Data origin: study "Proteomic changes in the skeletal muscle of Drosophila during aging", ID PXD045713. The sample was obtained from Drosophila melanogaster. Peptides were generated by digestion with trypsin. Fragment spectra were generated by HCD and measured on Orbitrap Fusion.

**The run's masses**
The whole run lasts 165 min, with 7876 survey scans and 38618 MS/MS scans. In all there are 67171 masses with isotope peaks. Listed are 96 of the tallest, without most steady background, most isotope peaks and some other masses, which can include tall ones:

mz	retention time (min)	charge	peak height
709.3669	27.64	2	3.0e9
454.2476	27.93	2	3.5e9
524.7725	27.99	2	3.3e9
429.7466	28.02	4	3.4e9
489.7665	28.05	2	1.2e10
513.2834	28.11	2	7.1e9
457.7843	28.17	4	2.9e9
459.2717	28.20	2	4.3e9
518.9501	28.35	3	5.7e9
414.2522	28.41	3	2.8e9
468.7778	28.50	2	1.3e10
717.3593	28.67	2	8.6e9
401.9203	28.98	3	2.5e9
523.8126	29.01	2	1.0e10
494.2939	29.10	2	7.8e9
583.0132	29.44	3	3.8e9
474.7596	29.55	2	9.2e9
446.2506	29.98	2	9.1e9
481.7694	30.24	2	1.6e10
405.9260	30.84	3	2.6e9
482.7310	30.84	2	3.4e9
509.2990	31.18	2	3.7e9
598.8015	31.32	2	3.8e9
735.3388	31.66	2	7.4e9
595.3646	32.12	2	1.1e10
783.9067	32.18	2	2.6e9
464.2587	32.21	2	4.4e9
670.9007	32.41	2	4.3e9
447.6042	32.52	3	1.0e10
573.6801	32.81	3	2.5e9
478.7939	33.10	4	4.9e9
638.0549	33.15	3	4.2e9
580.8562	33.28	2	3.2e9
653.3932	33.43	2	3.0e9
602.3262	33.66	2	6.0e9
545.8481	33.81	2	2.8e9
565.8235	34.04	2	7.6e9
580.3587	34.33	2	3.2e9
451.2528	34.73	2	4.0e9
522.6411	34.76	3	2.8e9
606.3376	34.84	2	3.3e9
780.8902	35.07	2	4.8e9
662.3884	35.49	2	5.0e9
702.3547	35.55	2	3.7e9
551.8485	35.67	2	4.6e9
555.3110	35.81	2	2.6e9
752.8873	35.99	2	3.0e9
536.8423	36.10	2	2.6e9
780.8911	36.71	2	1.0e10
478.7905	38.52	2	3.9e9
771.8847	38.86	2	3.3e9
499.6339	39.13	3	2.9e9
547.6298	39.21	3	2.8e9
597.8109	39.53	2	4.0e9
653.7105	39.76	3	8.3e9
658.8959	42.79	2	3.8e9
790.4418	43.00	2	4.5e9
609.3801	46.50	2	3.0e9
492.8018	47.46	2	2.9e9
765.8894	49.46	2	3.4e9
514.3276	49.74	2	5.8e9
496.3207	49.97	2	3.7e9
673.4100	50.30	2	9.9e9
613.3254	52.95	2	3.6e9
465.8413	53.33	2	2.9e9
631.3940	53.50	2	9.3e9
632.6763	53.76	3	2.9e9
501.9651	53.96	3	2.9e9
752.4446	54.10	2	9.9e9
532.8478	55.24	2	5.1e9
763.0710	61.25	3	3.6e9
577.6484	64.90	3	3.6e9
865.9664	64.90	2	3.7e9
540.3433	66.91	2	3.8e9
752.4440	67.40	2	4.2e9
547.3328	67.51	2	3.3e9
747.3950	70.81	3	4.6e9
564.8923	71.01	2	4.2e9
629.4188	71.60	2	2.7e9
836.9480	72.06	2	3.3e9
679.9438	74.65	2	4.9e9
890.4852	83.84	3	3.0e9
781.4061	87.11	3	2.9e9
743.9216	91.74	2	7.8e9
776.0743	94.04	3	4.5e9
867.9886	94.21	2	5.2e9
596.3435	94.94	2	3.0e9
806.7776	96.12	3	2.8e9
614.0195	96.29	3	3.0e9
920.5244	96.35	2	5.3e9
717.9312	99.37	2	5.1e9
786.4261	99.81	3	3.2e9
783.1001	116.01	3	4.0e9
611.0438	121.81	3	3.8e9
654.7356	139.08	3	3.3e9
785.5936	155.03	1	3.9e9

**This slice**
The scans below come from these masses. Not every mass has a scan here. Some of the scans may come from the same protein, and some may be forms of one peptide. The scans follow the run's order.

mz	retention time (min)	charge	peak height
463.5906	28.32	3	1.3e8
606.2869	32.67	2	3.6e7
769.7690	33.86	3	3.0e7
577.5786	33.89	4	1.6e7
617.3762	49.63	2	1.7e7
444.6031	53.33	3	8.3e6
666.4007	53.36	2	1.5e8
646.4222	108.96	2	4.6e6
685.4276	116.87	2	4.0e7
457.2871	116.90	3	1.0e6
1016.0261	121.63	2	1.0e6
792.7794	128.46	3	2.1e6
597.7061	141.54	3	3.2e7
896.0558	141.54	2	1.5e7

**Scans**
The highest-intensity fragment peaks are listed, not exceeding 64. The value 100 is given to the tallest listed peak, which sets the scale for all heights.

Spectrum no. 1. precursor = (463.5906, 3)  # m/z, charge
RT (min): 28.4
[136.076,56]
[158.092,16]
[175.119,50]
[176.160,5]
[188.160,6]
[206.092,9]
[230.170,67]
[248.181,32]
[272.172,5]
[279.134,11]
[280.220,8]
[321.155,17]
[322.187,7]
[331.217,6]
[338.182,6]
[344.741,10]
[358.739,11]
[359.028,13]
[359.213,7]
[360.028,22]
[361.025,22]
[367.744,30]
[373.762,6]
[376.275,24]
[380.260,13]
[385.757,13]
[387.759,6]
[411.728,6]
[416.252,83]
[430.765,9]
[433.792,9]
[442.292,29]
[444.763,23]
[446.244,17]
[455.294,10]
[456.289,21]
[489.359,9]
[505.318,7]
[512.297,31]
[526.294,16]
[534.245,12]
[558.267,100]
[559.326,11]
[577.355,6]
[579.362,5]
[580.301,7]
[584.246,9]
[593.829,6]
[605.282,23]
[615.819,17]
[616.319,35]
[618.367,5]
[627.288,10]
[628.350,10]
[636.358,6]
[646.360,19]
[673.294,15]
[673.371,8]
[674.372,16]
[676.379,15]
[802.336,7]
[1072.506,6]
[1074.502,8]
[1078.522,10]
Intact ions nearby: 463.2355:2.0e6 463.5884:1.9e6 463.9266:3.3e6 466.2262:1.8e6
ID: (+229.16)-K(+229.16)EDGYYR (99%)
From: Very long-chain-fatty-acid--CoA ligase bubblegum (bgm, Q9V3S9)
Labelled peaks: 558.267 [y4], 416.252 [b3++], 230.170 [tag ion], 136.076 [Imm-Y], 175.119 [y1], 444.763 [b4++], 321.155 [y2-NH3], 158.092 [y1-NH3], 526.294 [b5++], 673.294 [y5], 358.739 [b2++], 802.336 [y6], 338.182 [y2]

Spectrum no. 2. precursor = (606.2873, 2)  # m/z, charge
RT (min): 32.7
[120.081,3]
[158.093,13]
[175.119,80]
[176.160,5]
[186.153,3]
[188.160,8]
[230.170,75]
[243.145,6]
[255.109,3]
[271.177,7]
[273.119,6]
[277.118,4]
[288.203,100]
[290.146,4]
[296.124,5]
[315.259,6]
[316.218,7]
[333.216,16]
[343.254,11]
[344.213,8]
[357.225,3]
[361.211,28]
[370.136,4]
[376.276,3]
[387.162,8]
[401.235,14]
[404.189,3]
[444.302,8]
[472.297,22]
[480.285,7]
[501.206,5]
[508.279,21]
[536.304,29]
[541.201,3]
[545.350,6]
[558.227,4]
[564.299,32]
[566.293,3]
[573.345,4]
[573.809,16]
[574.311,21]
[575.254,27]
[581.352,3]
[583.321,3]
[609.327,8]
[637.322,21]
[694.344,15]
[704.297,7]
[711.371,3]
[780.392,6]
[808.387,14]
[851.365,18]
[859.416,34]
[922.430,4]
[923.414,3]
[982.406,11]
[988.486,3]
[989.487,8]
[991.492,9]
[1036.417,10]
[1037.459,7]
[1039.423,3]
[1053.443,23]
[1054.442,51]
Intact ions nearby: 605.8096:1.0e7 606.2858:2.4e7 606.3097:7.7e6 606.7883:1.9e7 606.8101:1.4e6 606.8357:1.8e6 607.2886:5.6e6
ID: (+229.16)-MFEGNNDR (99%)
From: SD10334p (unc-45, Q960B1)
Labelled peaks: 175.119 [y1], 230.170 [tag ion], 361.211 [b1], 575.254 [y5], 637.322 [b3], 508.279 [b2], 851.365 [y7], 333.216 [a1], 694.344 [b4], 808.387 [b5], 158.093 [y1-NH3], 609.327 [a3], 387.162 [y3-NH3], 1037.459 [b7], 704.297 [y6], 480.285 [a2], 780.392 [a5], 273.119 [y2-NH3], 501.206 [y4-NH3], 922.430 [b6], 290.146 [y2], 558.227 [y5-NH3], 120.081 [Imm-F], 404.189 [y3]

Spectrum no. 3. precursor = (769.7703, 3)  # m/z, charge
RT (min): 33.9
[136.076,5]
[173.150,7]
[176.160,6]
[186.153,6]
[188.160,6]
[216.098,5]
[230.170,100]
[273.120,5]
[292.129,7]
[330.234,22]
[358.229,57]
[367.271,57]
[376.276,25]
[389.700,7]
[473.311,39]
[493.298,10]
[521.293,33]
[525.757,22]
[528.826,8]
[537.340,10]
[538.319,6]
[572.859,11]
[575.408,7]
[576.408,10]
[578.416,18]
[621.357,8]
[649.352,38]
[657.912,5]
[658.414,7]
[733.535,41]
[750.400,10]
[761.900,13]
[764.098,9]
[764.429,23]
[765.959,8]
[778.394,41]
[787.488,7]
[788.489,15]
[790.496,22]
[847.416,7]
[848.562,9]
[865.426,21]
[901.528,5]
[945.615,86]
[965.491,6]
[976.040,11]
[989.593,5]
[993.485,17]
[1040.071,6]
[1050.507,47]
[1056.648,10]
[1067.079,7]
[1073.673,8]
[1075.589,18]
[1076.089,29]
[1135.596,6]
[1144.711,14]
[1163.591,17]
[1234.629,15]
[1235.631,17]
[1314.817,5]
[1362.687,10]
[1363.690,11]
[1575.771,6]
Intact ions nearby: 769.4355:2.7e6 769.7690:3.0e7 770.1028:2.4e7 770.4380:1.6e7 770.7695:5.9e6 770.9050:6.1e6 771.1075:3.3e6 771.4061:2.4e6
ID: (+229.16)-QYQESQGLAQPDK(+229.16)K(+229.16) (99%)
From: Elongation factor G, mitochondrial (mEFG1, Q9VM33)
Labelled peaks: 230.170 [tag ion], 945.615 [y4], 367.271 [y2++], 358.229 [b1], 1050.507 [b7], 733.535 [y2], 778.394 [b4], 473.311 [y4++], 649.352 [b3], 521.293 [b2], 376.276 [y1], 764.429 [precursor-NH3+++ isotope], 330.234 [a1], 865.426 [b5], 993.485 [b6], 1163.591 [b8], 1235.631 [b9 isotope], 1234.629 [b9], 1144.711 [y6], 572.859 [y6++], 1363.690 [b10 isotope], 1056.648 [y5-NH3], 493.298 [a2], 750.400 [a4], 1362.687 [b10], 537.340 [y5++], 764.098 [precursor-NH3+++], 848.562 [y3], 621.357 [a3], 1073.673 [y5], 528.826 [y5-NH3++], 847.416 [b5-H2O], 658.414 [y8++ isotope], 292.129 [int YQ], 1135.596 [a8], 965.491 [a6], 1314.817 [y8], 657.912 [y8++], 136.076 [Imm-Y], 216.098 [int SQ], 273.120 [int SQG]

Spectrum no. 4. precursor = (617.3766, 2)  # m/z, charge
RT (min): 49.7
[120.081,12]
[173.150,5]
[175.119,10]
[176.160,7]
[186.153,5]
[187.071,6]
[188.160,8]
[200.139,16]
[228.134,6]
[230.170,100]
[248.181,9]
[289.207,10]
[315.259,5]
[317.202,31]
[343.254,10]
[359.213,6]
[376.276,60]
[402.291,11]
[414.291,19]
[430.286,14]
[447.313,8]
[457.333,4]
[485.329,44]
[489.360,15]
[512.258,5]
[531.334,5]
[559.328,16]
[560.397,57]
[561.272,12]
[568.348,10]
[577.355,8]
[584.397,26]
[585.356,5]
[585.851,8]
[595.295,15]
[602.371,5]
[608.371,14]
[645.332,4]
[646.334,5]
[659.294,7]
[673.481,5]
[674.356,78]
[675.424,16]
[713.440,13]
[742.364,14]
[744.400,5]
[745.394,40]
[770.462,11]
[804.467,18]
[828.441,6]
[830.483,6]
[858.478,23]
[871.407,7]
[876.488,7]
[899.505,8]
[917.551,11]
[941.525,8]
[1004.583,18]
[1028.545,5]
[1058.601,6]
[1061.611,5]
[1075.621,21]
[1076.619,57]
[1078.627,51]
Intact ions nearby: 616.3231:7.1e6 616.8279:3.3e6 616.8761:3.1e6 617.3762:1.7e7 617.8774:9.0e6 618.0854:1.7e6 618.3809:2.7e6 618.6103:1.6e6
ID: (+229.16)-SIEDAIK(+229.16) (75%) or (+229.16)-SLEDAIK(+229.16) (20%)
These differ only by I and L, which have the same mass.
From: Very long-chain-fatty-acid--CoA ligase bubblegum (bgm, Q9V3S9)
Labelled peaks, taking the likeliest candidate: 230.170 [tag ion], 674.356 [b4], 376.276 [y1], 560.397 [y3], 745.394 [b5], 317.202 [b1], 858.478 [b6], 804.467 [y5], 559.328 [b3], 675.424 [y4], 489.360 [y2], 430.286 [b2], 608.371 [precursor-H2O++], 917.551 [y6], 402.291 [a2], 289.207 [a1], 830.483 [a6], 531.334 [a3]

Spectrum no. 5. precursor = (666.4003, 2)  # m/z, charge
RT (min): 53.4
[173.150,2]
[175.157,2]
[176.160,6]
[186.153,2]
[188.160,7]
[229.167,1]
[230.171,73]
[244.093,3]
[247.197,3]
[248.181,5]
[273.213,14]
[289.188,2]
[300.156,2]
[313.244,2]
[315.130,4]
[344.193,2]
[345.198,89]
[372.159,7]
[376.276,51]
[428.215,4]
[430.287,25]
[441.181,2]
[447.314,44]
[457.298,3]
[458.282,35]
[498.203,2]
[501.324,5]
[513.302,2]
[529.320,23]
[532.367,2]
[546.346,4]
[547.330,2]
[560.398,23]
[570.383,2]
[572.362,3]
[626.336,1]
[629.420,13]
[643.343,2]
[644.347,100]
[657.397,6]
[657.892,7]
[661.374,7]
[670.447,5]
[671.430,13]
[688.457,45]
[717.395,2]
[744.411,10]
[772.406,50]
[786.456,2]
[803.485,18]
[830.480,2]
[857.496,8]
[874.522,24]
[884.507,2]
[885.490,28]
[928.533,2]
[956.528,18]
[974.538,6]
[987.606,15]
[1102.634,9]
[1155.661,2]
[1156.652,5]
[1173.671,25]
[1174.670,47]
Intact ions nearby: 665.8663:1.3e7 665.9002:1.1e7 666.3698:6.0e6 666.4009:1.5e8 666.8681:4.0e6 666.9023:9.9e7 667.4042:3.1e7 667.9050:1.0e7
ID: (+229.16)-DIADQLAK(+229.16) (99%)
From: Charged multivesicular body protein 2b (CHMP2B, Q9VRJ5)
Labelled peaks: 644.347 [b4], 345.198 [b1], 230.171 [tag ion], 376.276 [y1], 772.406 [b5], 688.457 [y4], 447.314 [y2], 458.282 [b2], 885.490 [b6], 430.287 [a2], 874.522 [y6], 529.320 [b3], 560.398 [y3], 803.485 [y5], 956.528 [b7], 987.606 [y7], 671.430 [y4-NH3], 744.411 [a5], 857.496 [y6-NH3], 657.892 [precursor-NH3++], 657.397 [precursor-H2O++], 501.324 [a3], 670.447 [y4-H2O], 315.130 [int ADQ], 428.215 [int IADQ], 244.093 [int DQ], 300.156 [int IAD], 786.456 [y5-NH3], 928.533 [a7], 626.336 [b4-H2O]

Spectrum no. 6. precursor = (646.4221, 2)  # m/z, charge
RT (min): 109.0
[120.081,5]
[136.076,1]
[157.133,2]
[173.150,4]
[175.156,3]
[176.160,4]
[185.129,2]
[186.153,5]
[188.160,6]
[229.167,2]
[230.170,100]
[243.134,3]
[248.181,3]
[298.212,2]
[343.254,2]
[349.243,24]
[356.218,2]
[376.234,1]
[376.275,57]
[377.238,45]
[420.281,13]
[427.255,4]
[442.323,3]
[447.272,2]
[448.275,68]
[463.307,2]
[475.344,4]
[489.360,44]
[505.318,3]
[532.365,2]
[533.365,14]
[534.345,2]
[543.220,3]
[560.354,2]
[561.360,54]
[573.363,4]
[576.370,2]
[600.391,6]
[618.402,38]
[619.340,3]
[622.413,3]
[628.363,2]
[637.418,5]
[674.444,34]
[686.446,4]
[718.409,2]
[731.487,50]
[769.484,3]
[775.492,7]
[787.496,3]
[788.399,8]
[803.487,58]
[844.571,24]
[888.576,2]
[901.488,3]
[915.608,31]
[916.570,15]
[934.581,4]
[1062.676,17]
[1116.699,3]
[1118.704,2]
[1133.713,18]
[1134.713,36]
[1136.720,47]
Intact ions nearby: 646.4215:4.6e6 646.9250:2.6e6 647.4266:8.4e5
ID: (+229.16)-FALLEIK(+229.16) (45%) or (+229.16)-FALLELK(+229.16) (45%) or (+229.16)-FAILEIK(+229.16) (10%)
These differ only by I and L, which have the same mass.
From: Cytochrome P450 4e2 (Cyp4e2, Q27606) (or a close relative)
Labelled peaks, taking the likeliest candidate: 230.170 [tag ion], 448.275 [b2], 803.487 [b5], 376.275 [y1], 561.360 [b3], 731.487 [y4], 377.238 [b1], 489.360 [y2], 618.402 [y3], 674.444 [b4], 915.608 [y6], 844.571 [y5], 349.243 [a1], 916.570 [b6], 533.365 [a3], 420.281 [a2], 775.492 [a5], 600.391 [y3-H2O], 120.081 [Imm-F], 637.418 [precursor-H2O++], 427.255 [int ALLE], 243.134 [int LE], 157.133 [int AL-CO], 888.576 [a6], 185.129 [int AL], 298.212 [int ALL], 356.218 [int LLE]

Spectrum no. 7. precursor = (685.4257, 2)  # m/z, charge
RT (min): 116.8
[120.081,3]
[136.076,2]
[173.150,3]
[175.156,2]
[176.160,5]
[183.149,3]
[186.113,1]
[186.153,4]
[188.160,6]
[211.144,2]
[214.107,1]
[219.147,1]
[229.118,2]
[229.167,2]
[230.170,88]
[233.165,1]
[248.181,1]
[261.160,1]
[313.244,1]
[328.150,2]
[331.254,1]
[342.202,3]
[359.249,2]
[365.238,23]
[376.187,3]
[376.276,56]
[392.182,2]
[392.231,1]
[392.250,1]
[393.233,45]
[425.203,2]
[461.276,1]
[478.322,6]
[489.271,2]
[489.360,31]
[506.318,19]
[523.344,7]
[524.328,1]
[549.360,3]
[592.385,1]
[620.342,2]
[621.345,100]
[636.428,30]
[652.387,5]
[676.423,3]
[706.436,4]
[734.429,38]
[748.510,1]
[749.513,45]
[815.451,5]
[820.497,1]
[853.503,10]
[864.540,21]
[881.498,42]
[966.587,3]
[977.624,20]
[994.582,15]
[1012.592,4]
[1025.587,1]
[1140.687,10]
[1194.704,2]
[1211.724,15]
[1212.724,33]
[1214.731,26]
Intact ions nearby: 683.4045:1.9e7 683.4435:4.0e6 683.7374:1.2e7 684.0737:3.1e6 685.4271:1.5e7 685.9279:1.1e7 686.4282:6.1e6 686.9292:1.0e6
ID: (+229.16)-YLDLFIK(+229.16) (99%)
From: Cytochrome P450 4e2 (Cyp4e2, Q27606) (or a close relative)
Labelled peaks: 621.345 [b3], 230.170 [tag ion], 376.276 [y1], 749.513 [y4], 393.233 [b1], 881.498 [b5], 734.429 [b4], 489.360 [y2], 636.428 [y3], 365.238 [a1], 864.540 [y5], 977.624 [y6], 506.318 [b2], 994.582 [b6], 853.503 [a5], 478.322 [a2], 706.436 [a4], 342.202 [int LDL], 676.423 [precursor-H2O++], 966.587 [a6], 376.187 [int DLF], 120.081 [Imm-F], 229.118 [int LD], 489.271 [int LDLF], 136.076 [Imm-Y], 359.249 [y1-NH3], 261.160 [int LF], 233.165 [int LF-CO]

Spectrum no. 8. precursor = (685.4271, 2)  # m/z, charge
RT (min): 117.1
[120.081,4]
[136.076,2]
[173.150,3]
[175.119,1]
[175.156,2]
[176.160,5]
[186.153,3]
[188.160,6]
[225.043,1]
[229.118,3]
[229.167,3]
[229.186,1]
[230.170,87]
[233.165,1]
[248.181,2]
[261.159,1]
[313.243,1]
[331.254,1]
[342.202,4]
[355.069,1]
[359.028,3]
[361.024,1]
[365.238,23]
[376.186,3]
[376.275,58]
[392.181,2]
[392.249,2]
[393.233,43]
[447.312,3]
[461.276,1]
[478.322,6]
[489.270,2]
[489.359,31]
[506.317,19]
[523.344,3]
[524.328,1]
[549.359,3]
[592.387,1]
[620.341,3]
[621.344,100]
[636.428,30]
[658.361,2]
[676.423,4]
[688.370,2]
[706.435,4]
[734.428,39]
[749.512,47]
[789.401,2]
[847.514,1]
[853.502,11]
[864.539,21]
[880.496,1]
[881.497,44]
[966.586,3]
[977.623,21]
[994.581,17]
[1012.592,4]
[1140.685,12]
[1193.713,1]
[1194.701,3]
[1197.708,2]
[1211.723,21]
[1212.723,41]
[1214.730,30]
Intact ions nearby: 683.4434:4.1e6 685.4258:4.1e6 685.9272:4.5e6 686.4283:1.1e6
The same precursor as scan 7 and at about the same time. Shared peaks include that scan's b5, b6, y1, y2, y3, y4, y5 and y6.
ID: (+229.16)-YLDLFIK(+229.16) (99%)
From: Cytochrome P450 4e2 (Cyp4e2, Q27606) (or a close relative)
Labelled peaks: 621.344 [b3], 230.170 [tag ion], 376.275 [y1], 749.512 [y4], 881.497 [b5], 393.233 [b1], 734.428 [b4], 489.359 [y2], 636.428 [y3], 365.238 [a1], 864.539 [y5], 977.623 [y6], 506.317 [b2], 994.581 [b6], 853.502 [a5], 478.322 [a2], 706.435 [a4], 120.081 [Imm-F], 676.423 [precursor-H2O++], 342.202 [int LDL], 966.586 [a6], 376.186 [int DLF], 229.118 [int LD], 489.270 [int LDLF], 136.076 [Imm-Y], 847.514 [y5-NH3], 261.159 [int LF], 233.165 [int LF-CO]

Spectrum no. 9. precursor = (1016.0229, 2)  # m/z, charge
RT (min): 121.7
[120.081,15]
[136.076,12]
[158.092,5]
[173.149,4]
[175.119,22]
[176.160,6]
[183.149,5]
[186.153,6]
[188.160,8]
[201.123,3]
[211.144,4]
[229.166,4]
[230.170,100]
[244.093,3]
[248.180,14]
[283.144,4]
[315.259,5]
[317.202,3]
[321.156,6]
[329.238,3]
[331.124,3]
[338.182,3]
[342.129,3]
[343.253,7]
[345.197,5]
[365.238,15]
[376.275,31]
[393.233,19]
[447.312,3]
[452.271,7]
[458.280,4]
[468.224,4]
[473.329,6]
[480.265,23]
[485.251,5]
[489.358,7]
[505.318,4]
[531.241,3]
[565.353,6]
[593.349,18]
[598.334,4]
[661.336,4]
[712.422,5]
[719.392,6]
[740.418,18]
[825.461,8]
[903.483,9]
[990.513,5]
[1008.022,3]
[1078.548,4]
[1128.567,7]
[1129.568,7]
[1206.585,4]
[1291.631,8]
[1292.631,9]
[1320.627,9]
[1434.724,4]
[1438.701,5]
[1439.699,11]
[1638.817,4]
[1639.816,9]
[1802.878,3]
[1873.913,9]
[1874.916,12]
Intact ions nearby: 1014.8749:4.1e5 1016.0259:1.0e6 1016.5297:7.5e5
ID: (+229.16)-YSLFYSSENLIFYR (99%)
From: LD42063p (Dmel\CG1636, Q9W3G7)
Labelled peaks: 230.170 [tag ion], 480.265 [b2], 175.119 [y1], 393.233 [b1], 740.418 [b4], 593.349 [b3], 120.081 [Imm-F], 365.238 [a1], 136.076 [Imm-Y], 1292.631 [a9], 1320.627 [b9], 903.483 [b5], 825.461 [y6], 1291.631 [y10], 1129.568 [y9 isotope], 1128.567 [y9], 452.271 [a2], 321.156 [y2-NH3], 565.353 [a3], 1438.701 [y11], 158.092 [y1-NH3], 990.513 [b6], 712.422 [a4], 485.251 [y3], 1206.585 [b8], 468.224 [y3-NH3], 1638.817 [y13], 598.334 [y4], 331.124 [int SEN], 338.182 [y2], 201.123 [int SL], 244.093 [int EN]

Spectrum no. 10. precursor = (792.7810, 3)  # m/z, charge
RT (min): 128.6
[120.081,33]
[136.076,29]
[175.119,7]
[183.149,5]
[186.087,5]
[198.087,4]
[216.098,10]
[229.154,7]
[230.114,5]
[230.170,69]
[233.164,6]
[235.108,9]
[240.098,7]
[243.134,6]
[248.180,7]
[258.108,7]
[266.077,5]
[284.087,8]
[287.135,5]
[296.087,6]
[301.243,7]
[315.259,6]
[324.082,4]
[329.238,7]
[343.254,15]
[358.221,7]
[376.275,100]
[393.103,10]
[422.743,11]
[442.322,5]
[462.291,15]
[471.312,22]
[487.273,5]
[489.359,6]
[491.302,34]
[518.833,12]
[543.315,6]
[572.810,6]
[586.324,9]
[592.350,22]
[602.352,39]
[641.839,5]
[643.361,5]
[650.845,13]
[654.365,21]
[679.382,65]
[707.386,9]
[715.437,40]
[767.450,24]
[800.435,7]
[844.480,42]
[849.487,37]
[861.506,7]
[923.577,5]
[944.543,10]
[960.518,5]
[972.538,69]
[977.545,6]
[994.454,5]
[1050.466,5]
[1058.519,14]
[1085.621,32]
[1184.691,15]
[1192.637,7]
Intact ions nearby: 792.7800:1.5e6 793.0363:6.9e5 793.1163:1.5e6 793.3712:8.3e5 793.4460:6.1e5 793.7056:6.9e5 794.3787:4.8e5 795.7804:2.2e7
ID: (+229.16)-LQMLEQLVNTQGISTDK(+229.16) (99%)
From: GH24474p (Cep104, Q9VIU5)
Labelled peaks: 376.275 [y1], 972.538 [b6], 230.170 [tag ion], 679.382 [y4], 844.480 [b5], 715.437 [b4], 602.352 [b3], 849.487 [y6], 491.302 [y2], 1085.621 [b7], 471.312 [b2], 592.350 [y3], 343.254 [b1], 1184.691 [b8], 216.098 [int NT], 944.543 [a6], 240.098 [int EQ-H2O], 1192.637 [y9], 258.108 [int EQ], 243.134 [int LE], 315.259 [a1], 977.545 [y7], 186.087 [int QG], 230.114 [int TQ], 960.518 [y7-NH3], 287.135 [int TQG], 198.087 [int NT-H2O]

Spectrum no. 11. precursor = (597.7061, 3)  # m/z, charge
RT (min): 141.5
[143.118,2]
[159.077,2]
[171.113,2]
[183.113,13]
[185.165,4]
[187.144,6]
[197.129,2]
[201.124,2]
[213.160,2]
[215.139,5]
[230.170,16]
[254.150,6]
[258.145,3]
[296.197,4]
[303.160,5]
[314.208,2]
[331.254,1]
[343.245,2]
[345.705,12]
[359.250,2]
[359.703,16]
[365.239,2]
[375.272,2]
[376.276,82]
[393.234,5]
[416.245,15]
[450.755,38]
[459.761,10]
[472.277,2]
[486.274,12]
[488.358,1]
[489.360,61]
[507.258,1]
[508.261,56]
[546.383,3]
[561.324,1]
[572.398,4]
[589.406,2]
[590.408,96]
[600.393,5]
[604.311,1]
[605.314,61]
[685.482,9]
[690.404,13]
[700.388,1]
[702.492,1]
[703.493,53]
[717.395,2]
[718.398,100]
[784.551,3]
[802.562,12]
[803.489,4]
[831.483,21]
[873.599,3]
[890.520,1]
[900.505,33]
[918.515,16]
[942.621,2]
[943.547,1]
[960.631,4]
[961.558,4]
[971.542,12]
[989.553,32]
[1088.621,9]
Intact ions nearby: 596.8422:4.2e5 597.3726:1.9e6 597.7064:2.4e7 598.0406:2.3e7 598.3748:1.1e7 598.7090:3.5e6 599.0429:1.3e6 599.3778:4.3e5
ID: (+229.16)-YDPILSAVLTLK(+229.16) (99%)
From: Cytochrome P450 4e2 (Cyp4e2, Q27606) (or a close relative)
Labelled peaks: 718.398 [b4], 590.408 [y3], 376.276 [y1], 489.360 [y2], 605.314 [b3], 508.261 [b2], 703.493 [y4], 900.505 [b6-H2O], 989.553 [b7], 831.483 [b5], 230.170 [tag ion], 918.515 [b6], 183.113 [int LS-H2O], 690.404 [a4], 802.562 [y5], 971.542 [b7-H2O], 1088.621 [b8], 685.482 [y4-H2O], 187.144 [int LT-CO], 215.139 [int LT], 393.234 [b1], 803.489 [a5], 961.558 [a7], 960.631 [y7], 296.197 [int ILS-H2O], 572.398 [y3-H2O], 185.165 [int VL-CO], 784.551 [y5-H2O], 258.145 [int SAV], 873.599 [y6], 197.129 [int LT-H2O], 343.245 [y4-H2O++], 201.124 [int LS], 159.077 [int SA], 143.118 [int AV-CO], 213.160 [int VL], 359.250 [y1-NH3], 942.621 [y7-H2O], 314.208 [int ILS], 171.113 [int AV], 365.239 [a1], 890.520 [a6], 700.388 [b4-H2O]

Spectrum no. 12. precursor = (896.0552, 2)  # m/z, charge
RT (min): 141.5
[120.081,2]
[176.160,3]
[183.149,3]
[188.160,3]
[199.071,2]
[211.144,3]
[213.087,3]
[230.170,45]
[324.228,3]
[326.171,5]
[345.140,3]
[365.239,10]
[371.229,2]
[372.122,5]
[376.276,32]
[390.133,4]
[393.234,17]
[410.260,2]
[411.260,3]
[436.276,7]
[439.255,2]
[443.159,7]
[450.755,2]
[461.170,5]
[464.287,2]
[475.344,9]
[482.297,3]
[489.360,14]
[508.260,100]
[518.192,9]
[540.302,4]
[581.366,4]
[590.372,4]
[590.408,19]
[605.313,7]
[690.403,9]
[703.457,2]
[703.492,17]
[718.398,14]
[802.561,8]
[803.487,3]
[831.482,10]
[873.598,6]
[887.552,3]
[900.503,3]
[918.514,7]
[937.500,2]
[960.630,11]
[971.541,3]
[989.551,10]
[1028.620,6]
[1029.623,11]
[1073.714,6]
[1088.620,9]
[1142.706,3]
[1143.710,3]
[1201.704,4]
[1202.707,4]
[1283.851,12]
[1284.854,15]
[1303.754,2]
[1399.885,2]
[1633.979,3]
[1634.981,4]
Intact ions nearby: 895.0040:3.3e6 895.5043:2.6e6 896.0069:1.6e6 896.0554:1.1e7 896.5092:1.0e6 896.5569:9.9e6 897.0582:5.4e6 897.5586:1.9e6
The same neutral mass as scan 11, at another charge and at about the same time. Shared peaks include that scan's b8, y1, y2, y3, y4, y5, y6 and y7.
ID: (+229.16)-YDPILSAVLTLK(+229.16) (99%)
From: Cytochrome P450 4e2 (Cyp4e2, Q27606) (or a close relative)
Labelled peaks: 508.260 [b2], 230.170 [tag ion], 376.276 [y1], 590.408 [y3], 393.234 [b1], 703.492 [y4], 1284.854 [y10 isotope], 718.398 [b4], 489.360 [y2], 1283.851 [y10], 960.630 [y7], 365.239 [a1], 831.482 [b5], 989.551 [b7], 1088.620 [b8], 690.403 [a4], 802.561 [y5], 918.514 [b6], 605.313 [b3], 873.598 [y6], 1073.714 [y8], 326.171 [int DPI], 1202.707 [b9 isotope], 1201.704 [b9], 581.366 [int PILSAV], 971.541 [b7-H2O], 803.487 [a5], 482.297 [int PILSA], 213.087 [int DP], 211.144 [int PI], 900.503 [b6-H2O], 183.149 [int PI-CO], 324.228 [int PIL], 411.260 [int PILS], 371.229 [int LSAV], 439.255 [int DPIL]

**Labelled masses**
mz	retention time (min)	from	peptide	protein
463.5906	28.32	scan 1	(+229.16)-K(+229.16)EDGYYR	bgm
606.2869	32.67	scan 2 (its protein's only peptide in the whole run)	(+229.16)-MFEGNNDR	unc-45 (rests on one peptide)
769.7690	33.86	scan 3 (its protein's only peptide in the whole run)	(+229.16)-QYQESQGLAQPDK(+229.16)K(+229.16)	mEFG1 (rests on one peptide)
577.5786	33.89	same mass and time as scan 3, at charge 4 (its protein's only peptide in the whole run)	(+229.16)-QYQESQGLAQPDK(+229.16)K(+229.16)	mEFG1 (rests on one peptide)
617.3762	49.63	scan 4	(+229.16)-SIEDAIK(+229.16) (I or L uncertain)	bgm
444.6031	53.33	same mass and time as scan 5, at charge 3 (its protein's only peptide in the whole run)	(+229.16)-DIADQLAK(+229.16)	CHMP2B (rests on one peptide)
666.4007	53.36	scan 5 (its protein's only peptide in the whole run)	(+229.16)-DIADQLAK(+229.16)	CHMP2B (rests on one peptide)
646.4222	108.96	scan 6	(+229.16)-FALLEIK(+229.16) (I or L uncertain)	Cyp4e2 (or a close relative)
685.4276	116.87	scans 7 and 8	(+229.16)-YLDLFIK(+229.16)	Cyp4e2 (or a close relative)
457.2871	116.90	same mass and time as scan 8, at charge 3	(+229.16)-YLDLFIK(+229.16)	Cyp4e2 (or a close relative)
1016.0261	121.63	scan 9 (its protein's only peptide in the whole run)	(+229.16)-YSLFYSSENLIFYR	LD42063p (Q9W3G7) (rests on one peptide)
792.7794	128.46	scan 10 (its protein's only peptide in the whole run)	(+229.16)-LQMLEQLVNTQGISTDK(+229.16)	Cep104 (rests on one peptide)
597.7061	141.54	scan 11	(+229.16)-YDPILSAVLTLK(+229.16)	Cyp4e2 (or a close relative)
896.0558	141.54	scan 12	(+229.16)-YDPILSAVLTLK(+229.16)	Cyp4e2 (or a close relative)

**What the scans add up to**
- Scans 1 and 4: 2 peptides of Very long-chain-fatty-acid--CoA ligase bubblegum (bgm, Q9V3S9). These scans cover residues 189-195 and 606-612 of its 666 residues.
- Scans 6, 7, 8, 11 and 12: 3 peptides of Cytochrome P450 4e2 (Cyp4e2, Q27606). These scans cover residues 360-366, 449-455 and 502-513 of its 526 residues. Each could also come from a close relative.